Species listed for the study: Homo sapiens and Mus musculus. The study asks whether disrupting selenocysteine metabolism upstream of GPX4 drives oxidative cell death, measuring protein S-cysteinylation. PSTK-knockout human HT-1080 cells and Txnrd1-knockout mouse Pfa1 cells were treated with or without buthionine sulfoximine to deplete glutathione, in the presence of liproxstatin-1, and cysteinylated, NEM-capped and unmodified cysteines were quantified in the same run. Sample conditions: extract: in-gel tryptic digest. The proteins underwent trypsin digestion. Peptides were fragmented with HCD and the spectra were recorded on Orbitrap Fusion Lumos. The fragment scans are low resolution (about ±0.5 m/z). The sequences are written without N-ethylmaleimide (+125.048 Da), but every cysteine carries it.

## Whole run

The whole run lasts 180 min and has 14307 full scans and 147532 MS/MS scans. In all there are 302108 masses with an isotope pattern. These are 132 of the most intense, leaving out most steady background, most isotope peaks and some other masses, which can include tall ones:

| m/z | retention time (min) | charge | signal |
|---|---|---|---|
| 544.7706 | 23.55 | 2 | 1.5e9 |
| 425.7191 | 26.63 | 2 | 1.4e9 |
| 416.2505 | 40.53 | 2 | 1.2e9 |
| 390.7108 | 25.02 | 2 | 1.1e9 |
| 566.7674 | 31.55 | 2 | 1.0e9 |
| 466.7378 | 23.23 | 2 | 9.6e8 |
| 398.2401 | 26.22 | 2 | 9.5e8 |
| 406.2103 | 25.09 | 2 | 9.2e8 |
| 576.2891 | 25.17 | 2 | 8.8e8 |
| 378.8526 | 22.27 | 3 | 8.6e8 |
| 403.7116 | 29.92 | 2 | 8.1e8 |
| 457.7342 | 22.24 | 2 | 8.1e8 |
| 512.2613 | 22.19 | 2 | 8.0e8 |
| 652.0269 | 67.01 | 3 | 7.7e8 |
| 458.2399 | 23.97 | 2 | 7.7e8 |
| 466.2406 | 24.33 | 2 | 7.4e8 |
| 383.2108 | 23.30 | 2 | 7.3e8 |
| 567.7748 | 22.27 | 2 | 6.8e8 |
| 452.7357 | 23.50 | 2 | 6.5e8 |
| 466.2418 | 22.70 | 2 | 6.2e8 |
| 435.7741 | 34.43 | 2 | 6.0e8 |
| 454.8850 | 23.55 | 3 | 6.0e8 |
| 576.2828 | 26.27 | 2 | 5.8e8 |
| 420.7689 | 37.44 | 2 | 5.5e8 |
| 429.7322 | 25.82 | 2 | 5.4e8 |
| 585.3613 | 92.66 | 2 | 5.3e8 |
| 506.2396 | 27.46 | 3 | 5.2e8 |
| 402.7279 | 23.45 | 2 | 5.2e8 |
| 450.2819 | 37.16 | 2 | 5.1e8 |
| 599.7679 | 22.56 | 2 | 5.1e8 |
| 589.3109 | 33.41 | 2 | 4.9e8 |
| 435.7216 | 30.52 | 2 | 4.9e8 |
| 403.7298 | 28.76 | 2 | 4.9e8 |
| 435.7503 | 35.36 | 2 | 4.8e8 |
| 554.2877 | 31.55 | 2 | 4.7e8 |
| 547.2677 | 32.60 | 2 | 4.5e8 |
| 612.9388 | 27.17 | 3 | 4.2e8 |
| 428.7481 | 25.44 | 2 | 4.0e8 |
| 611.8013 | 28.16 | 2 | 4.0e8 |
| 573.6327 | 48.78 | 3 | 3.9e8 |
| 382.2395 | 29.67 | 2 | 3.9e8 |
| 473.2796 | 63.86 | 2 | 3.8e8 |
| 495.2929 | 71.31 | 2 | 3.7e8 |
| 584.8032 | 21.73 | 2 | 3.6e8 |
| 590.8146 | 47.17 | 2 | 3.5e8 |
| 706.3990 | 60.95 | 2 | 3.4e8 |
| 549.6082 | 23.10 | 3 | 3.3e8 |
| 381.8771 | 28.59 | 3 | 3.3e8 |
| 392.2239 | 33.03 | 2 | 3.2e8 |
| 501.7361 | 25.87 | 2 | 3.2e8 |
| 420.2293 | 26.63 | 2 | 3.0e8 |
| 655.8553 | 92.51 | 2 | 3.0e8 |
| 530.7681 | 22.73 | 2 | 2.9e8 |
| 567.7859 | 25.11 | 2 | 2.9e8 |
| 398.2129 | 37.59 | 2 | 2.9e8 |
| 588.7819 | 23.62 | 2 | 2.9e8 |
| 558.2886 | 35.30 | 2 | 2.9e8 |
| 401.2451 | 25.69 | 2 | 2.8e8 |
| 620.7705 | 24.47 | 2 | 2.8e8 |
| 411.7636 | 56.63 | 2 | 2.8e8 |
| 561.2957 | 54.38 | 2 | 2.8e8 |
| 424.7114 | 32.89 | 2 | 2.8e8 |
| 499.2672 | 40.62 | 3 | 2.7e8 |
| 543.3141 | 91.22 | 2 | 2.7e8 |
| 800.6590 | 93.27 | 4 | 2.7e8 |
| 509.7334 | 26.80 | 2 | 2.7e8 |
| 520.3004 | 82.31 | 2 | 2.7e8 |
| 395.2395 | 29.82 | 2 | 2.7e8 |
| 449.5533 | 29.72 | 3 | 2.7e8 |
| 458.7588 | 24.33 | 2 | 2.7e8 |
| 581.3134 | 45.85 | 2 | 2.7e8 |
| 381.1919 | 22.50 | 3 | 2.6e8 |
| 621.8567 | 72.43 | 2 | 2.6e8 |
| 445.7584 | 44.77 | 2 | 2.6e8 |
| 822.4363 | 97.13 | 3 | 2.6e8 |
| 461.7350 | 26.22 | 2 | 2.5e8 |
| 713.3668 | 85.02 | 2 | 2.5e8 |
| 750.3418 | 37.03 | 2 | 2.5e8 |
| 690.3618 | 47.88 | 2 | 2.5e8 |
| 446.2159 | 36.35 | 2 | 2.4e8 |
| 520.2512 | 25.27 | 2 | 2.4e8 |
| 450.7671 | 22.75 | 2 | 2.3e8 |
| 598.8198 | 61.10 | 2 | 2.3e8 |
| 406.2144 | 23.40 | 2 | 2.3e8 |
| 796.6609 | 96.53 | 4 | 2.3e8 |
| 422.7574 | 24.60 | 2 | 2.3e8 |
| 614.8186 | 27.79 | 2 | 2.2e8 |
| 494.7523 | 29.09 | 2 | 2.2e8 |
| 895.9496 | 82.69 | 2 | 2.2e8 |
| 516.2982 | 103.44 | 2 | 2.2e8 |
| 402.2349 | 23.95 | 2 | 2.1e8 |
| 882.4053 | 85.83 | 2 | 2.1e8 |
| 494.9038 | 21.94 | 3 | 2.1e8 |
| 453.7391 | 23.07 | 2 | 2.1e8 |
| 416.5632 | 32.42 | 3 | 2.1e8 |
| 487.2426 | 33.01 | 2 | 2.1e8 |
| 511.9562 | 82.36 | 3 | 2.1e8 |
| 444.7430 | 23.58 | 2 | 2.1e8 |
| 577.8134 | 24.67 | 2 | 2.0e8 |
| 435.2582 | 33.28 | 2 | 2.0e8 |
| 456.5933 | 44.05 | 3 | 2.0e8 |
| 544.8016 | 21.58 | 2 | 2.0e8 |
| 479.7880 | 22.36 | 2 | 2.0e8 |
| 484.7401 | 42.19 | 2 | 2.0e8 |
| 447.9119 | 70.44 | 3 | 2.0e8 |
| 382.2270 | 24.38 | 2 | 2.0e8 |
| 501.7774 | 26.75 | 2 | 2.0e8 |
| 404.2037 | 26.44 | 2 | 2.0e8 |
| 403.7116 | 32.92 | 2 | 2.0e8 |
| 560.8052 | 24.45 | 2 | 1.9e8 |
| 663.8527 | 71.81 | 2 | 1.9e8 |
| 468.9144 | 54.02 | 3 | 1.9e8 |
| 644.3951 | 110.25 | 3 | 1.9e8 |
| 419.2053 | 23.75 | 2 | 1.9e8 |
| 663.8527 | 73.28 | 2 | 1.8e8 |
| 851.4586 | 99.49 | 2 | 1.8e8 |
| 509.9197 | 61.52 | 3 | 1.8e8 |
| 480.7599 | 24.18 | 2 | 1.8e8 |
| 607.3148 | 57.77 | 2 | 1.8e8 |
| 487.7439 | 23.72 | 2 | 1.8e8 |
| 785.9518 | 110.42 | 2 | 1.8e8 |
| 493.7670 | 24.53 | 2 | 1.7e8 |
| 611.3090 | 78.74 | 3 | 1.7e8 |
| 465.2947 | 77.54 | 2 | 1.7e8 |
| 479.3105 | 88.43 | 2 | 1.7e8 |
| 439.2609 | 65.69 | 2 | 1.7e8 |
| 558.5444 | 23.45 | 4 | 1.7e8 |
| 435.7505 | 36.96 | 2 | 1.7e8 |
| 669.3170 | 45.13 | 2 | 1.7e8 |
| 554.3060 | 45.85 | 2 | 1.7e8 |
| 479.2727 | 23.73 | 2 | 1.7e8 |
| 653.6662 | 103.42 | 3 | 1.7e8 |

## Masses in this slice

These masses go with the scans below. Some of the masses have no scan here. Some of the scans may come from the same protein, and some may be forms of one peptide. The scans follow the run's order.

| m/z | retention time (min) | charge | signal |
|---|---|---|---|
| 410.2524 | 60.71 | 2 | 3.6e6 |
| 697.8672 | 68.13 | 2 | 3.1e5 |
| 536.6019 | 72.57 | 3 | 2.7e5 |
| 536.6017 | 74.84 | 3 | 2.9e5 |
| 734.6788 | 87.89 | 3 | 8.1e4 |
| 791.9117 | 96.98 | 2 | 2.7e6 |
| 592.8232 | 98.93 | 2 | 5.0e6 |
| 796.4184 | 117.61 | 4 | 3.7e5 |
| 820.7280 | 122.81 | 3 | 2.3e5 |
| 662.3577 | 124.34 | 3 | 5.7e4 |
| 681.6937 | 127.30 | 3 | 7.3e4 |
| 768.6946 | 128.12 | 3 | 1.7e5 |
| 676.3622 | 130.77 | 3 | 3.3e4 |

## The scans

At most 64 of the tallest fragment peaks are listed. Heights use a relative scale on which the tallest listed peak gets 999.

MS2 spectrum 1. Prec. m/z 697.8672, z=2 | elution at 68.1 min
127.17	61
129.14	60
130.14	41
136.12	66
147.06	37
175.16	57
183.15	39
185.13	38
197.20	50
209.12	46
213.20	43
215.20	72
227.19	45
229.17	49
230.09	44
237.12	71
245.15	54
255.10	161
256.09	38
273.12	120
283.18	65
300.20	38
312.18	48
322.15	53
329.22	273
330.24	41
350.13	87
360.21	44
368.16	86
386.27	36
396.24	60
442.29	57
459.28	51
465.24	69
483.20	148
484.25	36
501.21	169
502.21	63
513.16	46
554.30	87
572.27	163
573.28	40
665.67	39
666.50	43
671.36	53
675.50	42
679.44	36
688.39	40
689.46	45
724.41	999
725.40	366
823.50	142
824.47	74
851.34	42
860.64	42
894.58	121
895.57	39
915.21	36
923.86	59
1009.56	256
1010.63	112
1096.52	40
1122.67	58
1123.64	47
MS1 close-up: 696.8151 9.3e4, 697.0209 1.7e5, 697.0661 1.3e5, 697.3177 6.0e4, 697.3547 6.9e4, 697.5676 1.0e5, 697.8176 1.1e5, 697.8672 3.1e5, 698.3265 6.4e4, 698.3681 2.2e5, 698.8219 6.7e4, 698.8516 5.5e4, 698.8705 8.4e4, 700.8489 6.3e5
What it could be:
* [Acetyl]-ETIDAVPNAIPGR (0.75)
Source protein: BUB3-interacting and GLEBS motif-containing protein ZNF207 (ZNF207, O43670, Homo sapiens), if the peptide is right
Annotation: {"175.16": "y1+", "215.20": "y2-NH3+", "245.15": "a2+", "255.10": "b2-H2O+", "273.12": "b2+", "312.18": "y3-NH3+", "329.22": "y3+", "368.16": "b3-H2O+", "386.27": "b3+", "442.29": "y4+", "483.20": "b4-H2O+", "501.21": "b4+", "502.21": "b4+ 13C", "554.30": "b5-H2O+", "572.27": "b5+", "573.28": "b5+ 13C", "671.36": "b6+", "724.41": "y7+", "725.40": "y7+ 13C", "823.50": "y8+", "824.47": "y8+ 13C", "894.58": "y9+", "895.57": "y9+ 13C", "1009.56": "y10+", "1010.63": "y10+ 13C", "1122.67": "y11+", "1123.64": "y11+ 13C"}

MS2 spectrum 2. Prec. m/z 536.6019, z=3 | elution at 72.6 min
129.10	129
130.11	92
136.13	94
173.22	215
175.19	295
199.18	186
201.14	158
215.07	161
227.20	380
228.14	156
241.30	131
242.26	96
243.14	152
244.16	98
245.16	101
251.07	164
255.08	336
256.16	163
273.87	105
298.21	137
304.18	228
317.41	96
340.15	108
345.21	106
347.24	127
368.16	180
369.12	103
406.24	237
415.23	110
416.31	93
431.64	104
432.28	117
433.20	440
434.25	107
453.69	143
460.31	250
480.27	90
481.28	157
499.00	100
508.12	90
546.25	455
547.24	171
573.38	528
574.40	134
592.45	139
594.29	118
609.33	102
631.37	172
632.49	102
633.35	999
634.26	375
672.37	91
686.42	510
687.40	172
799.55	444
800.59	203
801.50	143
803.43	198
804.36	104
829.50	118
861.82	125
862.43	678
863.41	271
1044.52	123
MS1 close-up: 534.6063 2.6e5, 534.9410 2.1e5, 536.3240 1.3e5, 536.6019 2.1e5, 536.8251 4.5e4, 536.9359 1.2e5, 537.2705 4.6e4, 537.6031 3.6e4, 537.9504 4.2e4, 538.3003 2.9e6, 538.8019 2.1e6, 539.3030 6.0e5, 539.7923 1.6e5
What it could be:
* [Acetyl]-LIHPDEDISLEER (0.35)
Source protein: BUB3-interacting and GLEBS motif-containing protein ZNF207 (ZNF207, O43670, Homo sapiens), if the peptide is right
Annotation: {"175.19": "y1+", "241.30": "a2+", "273.87": "y4++", "304.18": "y2+", "317.41": "y5++", "406.24": "b3+", "415.23": "y3-H2O+", "431.64": "b7++ or y7++", "433.20": "y3+", "434.25": "y3+ 13C", "546.25": "y4+", "547.24": "y4+ 13C", "633.35": "y5+", "634.26": "y5+ 13C", "862.43": "b7+", "863.41": "b7+ 13C", "1044.52": "b9-H2O+"}

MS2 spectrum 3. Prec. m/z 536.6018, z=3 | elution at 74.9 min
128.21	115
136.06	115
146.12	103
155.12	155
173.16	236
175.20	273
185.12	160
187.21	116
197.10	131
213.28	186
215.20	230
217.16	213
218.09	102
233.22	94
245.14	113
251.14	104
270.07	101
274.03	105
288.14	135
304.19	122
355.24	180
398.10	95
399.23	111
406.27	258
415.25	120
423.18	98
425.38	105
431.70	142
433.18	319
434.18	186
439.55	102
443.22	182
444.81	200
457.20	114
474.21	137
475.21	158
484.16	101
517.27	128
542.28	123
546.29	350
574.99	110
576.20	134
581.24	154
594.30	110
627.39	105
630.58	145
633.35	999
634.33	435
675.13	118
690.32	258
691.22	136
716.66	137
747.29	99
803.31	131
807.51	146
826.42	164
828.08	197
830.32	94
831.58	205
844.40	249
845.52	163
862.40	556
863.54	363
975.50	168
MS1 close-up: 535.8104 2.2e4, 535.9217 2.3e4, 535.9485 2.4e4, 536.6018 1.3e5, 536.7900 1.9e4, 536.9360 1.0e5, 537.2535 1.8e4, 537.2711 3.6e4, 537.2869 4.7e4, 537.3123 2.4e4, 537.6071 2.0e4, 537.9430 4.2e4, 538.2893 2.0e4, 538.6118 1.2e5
What it could be:
* [Acetyl]-LIHPDEDISLEER (0.60)
Source protein: BUB3-interacting and GLEBS motif-containing protein ZNF207 (ZNF207, O43670, Homo sapiens), if the peptide is right
Annotation: {"128.21": "a1+", "175.20": "y1+", "217.16": "y3++", "304.19": "y2+", "406.27": "b3+", "415.25": "y3-H2O+", "431.70": "b7++ or y7++", "433.18": "y3+", "546.29": "y4+", "633.35": "y5+", "634.33": "y5+ 13C", "747.29": "b6+", "844.40": "b7-H2O+ or y7-NH3+", "862.40": "b7+", "863.54": "b7+ 13C", "975.50": "b8+"}

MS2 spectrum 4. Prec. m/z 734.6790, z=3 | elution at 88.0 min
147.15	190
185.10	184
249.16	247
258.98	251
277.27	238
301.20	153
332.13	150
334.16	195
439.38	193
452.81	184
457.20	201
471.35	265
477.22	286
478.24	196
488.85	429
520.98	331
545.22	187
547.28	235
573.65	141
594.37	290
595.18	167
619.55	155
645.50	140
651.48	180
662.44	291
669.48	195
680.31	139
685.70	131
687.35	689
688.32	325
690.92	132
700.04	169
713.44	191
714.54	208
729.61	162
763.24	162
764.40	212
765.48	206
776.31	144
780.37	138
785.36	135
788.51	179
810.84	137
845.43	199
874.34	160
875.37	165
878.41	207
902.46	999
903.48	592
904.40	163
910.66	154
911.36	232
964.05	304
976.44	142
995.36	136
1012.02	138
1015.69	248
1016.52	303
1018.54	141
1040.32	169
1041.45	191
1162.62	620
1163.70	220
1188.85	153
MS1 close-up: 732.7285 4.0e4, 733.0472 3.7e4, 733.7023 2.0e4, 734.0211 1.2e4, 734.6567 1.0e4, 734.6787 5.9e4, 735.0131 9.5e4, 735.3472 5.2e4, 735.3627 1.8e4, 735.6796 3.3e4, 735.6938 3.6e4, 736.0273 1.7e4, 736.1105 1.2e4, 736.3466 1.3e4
What it could be:
* M[Oxidation]EGLECHVFIGGTPLSQDK (0.99)
Source protein: Probable ATP-dependent RNA helicase DDX20 (DDX20, Q9UHI6, Homo sapiens)
Annotation: {"147.15": "y1+", "249.16": "a2+", "334.16": "b3+", "471.35": "b7++", "477.22": "y4+", "520.98": "b8++", "594.37": "b9++", "687.35": "y6+", "688.32": "y6+ 13C", "700.04": "y13++", "776.31": "a6+", "788.51": "y7+", "845.43": "y8+", "878.41": "y15++", "902.46": "y9+", "903.48": "y9+ 13C", "1015.69": "y10+", "1162.62": "y11+", "1163.70": "y11+ 13C"}

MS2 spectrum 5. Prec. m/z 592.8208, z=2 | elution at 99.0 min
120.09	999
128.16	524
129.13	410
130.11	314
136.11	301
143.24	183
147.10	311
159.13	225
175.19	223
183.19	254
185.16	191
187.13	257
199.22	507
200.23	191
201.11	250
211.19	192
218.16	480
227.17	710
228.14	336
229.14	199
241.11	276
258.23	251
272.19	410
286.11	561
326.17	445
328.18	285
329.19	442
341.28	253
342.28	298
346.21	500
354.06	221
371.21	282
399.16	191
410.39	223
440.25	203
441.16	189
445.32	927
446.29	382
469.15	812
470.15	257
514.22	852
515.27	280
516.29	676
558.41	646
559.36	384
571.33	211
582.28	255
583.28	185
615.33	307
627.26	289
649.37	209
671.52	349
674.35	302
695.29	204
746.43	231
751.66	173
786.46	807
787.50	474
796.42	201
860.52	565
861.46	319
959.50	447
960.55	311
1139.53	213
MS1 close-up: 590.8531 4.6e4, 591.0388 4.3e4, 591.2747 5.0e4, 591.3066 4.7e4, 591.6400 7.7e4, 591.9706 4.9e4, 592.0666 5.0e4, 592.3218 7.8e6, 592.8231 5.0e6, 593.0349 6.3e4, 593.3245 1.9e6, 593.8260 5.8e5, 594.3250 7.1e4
What it could be:
* CGLDLIVQAK (0.99)
Source protein: Probable ATP-dependent RNA helicase DDX20 (DDX20, Q9UHI6, Homo sapiens)
Annotation: {"147.10": "y1+", "201.11": "a1+ or y2-NH3+", "218.16": "y2+", "258.23": "a2+", "286.11": "b2+", "328.18": "y3-H2O+", "346.21": "y3+", "371.21": "a3+", "399.16": "b3+", "445.32": "y4+", "446.29": "y4+ 13C", "514.22": "b4+", "515.27": "b4+ 13C", "558.41": "y5+", "627.26": "b5+", "671.52": "y6+", "786.46": "y7+", "787.50": "y7+ 13C"}

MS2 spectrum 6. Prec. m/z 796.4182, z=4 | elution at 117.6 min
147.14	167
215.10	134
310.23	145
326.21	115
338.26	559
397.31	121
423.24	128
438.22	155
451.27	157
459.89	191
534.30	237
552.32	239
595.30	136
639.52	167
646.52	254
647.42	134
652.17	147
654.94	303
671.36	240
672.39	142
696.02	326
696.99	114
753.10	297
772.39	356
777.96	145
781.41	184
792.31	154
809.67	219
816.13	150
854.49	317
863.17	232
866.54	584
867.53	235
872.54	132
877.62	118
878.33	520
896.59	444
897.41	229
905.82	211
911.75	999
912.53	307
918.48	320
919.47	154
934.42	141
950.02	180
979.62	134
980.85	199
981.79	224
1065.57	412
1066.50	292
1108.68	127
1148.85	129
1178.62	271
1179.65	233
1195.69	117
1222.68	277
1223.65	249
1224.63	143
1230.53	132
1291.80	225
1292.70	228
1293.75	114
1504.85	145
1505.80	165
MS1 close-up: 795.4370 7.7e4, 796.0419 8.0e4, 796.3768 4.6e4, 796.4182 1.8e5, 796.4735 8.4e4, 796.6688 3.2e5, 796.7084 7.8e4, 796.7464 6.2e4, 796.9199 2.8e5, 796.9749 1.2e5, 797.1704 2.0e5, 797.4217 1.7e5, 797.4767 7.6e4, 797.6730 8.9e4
What it could be:
* QLLLTADDRVNPCIGGVILFHETLYEK (0.70)
* QLLLTADDRVNPCIGGVILFHETLYQK via the M+1 peak (0.30)
More than one peptide fits the precursor and some of the fragments.
Source protein: Fructose-bisphosphate aldolase (Aldoart1, A6ZI46, Mus musculus), if the peptide is right
Annotation, taking the likeliest candidate: {"147.14": "y1+", "338.26": "b3-NH3+", "451.27": "b4-NH3+", "552.32": "y4+", "792.31": "p-H2O++++", "896.59": "b16++", "1108.68": "b10-NH3+", "1222.68": "b11-NH3+", "1223.65": "b11-NH3+ 13C", "1292.70": "y10+", "1293.75": "y10+ 13C", "1505.80": "y13+"}

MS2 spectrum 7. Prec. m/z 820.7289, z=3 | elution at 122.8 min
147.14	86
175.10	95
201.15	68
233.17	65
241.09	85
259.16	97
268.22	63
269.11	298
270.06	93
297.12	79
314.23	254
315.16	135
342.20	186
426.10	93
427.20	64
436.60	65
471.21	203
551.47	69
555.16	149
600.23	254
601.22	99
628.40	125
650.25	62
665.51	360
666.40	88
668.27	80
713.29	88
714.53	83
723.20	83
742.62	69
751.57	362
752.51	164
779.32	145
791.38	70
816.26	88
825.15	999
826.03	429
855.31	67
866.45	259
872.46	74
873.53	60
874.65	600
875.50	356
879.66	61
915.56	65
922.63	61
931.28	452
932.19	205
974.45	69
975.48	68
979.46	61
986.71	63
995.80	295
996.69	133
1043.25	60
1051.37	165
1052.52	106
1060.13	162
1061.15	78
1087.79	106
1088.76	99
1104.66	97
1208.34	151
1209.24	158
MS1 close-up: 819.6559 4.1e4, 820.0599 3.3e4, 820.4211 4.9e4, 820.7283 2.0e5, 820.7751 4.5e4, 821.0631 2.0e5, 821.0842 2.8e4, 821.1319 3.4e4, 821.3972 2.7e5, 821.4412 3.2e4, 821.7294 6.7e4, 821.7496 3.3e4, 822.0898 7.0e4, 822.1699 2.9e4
What it could be:
* CLEELVFGDVENDEDALLRR (0.99)
Source protein: U3 small nucleolar RNA-associated protein 18 homolog (UTP18, Q9Y5J1, Homo sapiens)
Annotation: {"175.10": "y1+", "201.15": "a1+", "314.23": "a2+ or y2-NH3+", "342.20": "b2+", "471.21": "b3+", "551.47": "y9++", "600.23": "b4+", "601.22": "b4+ 13C", "628.40": "y5+", "665.51": "y11++", "713.29": "b5+", "723.20": "y12++", "751.57": "y13++", "825.15": "y14++", "872.46": "y7+", "874.65": "y15++", "931.28": "y16++", "986.71": "y17-H2O++", "995.80": "y17++", "1060.13": "y18++"}

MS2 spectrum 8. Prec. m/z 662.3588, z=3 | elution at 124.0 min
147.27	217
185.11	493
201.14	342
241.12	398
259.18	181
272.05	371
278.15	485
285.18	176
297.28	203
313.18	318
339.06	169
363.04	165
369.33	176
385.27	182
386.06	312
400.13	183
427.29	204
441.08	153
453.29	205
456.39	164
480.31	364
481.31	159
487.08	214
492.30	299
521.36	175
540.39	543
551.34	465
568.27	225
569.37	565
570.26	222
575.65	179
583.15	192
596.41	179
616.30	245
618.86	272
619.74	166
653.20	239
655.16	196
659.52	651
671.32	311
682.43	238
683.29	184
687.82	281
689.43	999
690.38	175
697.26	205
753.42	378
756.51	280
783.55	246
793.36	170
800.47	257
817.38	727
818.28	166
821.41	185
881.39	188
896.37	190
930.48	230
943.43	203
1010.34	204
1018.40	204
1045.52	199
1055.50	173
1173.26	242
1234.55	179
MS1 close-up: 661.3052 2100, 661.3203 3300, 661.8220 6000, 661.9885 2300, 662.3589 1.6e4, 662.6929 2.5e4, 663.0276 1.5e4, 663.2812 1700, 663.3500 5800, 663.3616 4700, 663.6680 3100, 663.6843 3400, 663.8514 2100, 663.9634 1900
What it could be:
* EAALLALEEDIQANLIMK (0.99)
Source protein: ATPase family gene 2 protein homolog A (AFG2A, Q8NB90, Homo sapiens)
Annotation: {"147.27": "y1+", "201.14": "b2+", "272.05": "b3+", "278.15": "y2+", "385.27": "b4+", "480.31": "b5-H2O+", "481.31": "b5-H2O+ 13C", "551.34": "b6-H2O+", "569.37": "b6+", "570.26": "b6+ 13C", "671.32": "y6-H2O+", "682.43": "b7+", "689.43": "y6+", "690.38": "y6+ 13C", "800.47": "y7-NH3+", "817.38": "y7+", "818.28": "y7+ 13C", "930.48": "y8+", "1045.52": "y9+", "1055.50": "b10+"}

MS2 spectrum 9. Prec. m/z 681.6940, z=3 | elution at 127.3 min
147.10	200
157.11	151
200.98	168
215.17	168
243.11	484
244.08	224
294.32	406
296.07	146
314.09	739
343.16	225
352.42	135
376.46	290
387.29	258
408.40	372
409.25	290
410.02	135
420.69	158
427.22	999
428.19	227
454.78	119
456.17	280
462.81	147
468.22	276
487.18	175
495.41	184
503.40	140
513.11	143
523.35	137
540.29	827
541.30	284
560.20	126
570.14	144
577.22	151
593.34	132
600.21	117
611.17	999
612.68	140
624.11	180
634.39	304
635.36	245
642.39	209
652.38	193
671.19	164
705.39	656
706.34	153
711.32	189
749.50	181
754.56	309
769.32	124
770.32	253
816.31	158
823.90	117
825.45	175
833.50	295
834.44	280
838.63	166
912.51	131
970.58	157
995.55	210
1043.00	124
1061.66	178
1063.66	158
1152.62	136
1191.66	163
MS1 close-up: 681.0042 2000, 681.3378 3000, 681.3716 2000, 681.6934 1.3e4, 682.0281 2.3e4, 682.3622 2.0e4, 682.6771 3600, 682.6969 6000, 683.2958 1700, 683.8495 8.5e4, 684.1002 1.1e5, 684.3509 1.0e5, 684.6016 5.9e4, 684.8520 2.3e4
What it could be:
* [Acetyl]-EAALLALEEDIQANLIM[Oxidation]K (0.90)
Source protein: ATPase family gene 2 protein homolog A (AFG2A, Q8NB90, Homo sapiens)
Annotation: {"147.10": "y1+", "215.17": "a2+", "243.11": "b2+", "294.32": "y2+", "314.09": "b3+", "427.22": "b4+", "428.19": "b4+ 13C", "540.29": "b5+", "541.30": "b5+ 13C", "593.34": "b6-H2O+", "634.39": "y5+", "705.39": "y6+", "706.34": "y6+ 13C", "825.45": "a8+", "833.50": "y7+", "1061.66": "y9+"}

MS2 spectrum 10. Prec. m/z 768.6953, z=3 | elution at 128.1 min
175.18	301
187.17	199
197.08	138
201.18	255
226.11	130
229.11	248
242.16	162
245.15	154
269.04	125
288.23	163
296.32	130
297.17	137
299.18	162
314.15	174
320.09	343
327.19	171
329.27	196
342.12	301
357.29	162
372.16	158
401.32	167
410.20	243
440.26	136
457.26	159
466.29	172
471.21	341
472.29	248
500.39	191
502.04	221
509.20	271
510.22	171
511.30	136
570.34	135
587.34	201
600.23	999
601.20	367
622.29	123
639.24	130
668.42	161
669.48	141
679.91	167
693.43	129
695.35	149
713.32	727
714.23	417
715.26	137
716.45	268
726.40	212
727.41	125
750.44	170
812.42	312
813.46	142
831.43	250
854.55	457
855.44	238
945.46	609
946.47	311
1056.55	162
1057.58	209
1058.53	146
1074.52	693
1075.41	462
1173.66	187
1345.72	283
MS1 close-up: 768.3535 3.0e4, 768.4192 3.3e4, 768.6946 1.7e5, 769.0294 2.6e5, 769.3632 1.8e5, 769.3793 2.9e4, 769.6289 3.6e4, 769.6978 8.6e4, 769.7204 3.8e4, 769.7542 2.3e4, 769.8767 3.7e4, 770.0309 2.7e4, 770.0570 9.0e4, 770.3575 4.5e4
Compared with scan 7, this peptide measures about 156.10 Da lighter. The peaks in common include scan 7's b2+, b3+, b4+, b5+ and y1+. Shifted by that mass: that scan's y5+ to 472.29 (y4+ here), y7+ to 716.45 (y6+ here).
What it could be:
* CLEELVFGDVENDEDALLR (0.99)
Source protein: U3 small nucleolar RNA-associated protein 18 homolog (UTP18, Q9Y5J1, Homo sapiens)
Annotation: {"175.18": "y1+", "201.18": "y3++ or a1+", "288.23": "y2+", "314.15": "a2+", "342.12": "b2+", "401.32": "y3+", "471.21": "b3+", "472.29": "y4+", "570.34": "y5-NH3+", "587.34": "y5+", "600.23": "b4+", "601.20": "b4+ 13C", "695.35": "b5-H2O+", "713.32": "b5+", "714.23": "b5+ 13C", "716.45": "y6+", "812.42": "b6+", "831.43": "y7+", "945.46": "y8+", "946.47": "y8+ 13C", "1056.55": "b18-H2O++ or y9-H2O+", "1074.52": "y9+", "1075.41": "y9+ 13C", "1173.66": "y10+", "1345.72": "y12+"}

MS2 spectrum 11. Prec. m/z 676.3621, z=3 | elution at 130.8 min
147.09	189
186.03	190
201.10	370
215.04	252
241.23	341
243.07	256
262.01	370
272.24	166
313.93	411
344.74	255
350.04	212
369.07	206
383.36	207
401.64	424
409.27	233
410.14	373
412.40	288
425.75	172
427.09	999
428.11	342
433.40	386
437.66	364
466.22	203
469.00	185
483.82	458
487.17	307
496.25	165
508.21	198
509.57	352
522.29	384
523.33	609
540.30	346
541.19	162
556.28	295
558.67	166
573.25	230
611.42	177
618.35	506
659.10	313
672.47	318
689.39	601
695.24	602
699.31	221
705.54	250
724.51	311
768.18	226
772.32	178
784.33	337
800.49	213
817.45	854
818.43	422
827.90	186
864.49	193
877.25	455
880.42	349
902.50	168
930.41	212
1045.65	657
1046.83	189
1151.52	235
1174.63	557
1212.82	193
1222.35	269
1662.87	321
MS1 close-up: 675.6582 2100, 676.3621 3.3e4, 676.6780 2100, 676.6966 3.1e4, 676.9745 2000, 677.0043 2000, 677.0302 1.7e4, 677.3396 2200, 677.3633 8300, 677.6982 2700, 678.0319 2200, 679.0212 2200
Relative to scan 9, the neutral mass is about 16.00 Da lighter. The peaks in common include scan 9's b2+, b5+ and y1+. Shifted by that mass: that scan's y5+ to 618.35, y6+ to 689.39, y7+ to 817.45, y9+ to 1045.65.
What it could be:
* [Acetyl]-EAALLALEEDIQANLIMK (0.80)
Source protein: ATPase family gene 2 protein homolog A (AFG2A, Q8NB90, Homo sapiens), if the peptide is right
Annotation: {"147.09": "y1+", "215.04": "a2+", "243.07": "b2+", "409.27": "y7++ or b4-H2O+", "466.22": "y8++", "522.29": "b5-H2O+", "523.33": "y9++", "540.30": "b5+", "541.19": "b5+ 13C", "611.42": "b6+", "618.35": "y5+", "689.39": "y6+", "705.54": "b13++", "724.51": "b7+", "800.49": "y7-NH3+", "817.45": "y7+", "818.43": "y7+ 13C", "930.41": "y8+", "1045.65": "y9+", "1046.83": "y9+ 13C", "1174.63": "y10+"}

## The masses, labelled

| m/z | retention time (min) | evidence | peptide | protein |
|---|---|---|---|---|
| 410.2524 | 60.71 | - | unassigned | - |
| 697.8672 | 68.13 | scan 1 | [Acetyl]-ETIDAVPNAIPGR (uncertain) | ZNF207, if the peptide is right |
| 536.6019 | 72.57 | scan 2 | [Acetyl]-LIHPDEDISLEER (only a guess) | ZNF207, if the peptide is right |
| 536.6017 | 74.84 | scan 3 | [Acetyl]-LIHPDEDISLEER (uncertain) | ZNF207, if the peptide is right |
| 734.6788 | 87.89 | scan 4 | M[Oxidation]EGLECHVFIGGTPLSQDK | DDX20 |
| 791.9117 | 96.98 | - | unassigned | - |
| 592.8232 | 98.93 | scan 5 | CGLDLIVQAK | DDX20 |
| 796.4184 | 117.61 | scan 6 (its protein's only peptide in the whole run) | QLLLTADDRVNPCIGGVILFHETLYEK (uncertain) | Aldoart1, if the peptide is right (rests on one peptide) |
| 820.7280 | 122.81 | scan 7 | CLEELVFGDVENDEDALLRR | UTP18 |
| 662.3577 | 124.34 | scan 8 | EAALLALEEDIQANLIMK | AFG2A |
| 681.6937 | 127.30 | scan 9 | [Acetyl]-EAALLALEEDIQANLIM[Oxidation]K | AFG2A |
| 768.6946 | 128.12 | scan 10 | CLEELVFGDVENDEDALLR | UTP18 |
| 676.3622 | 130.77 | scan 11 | [Acetyl]-EAALLALEEDIQANLIMK (uncertain) | AFG2A, if the peptide is right |

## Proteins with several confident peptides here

- Scans 4 and 5: 2 peptides of Probable ATP-dependent RNA helicase DDX20 (DDX20, Q9UHI6, Homo sapiens). These scans cover residues 98-107 and 157-175 of its 824 residues.
- Scans 7 and 10: 2 peptides of U3 small nucleolar RNA-associated protein 18 homolog (UTP18, Q9Y5J1, Homo sapiens). These scans cover residues 90-109 of its 556 residues.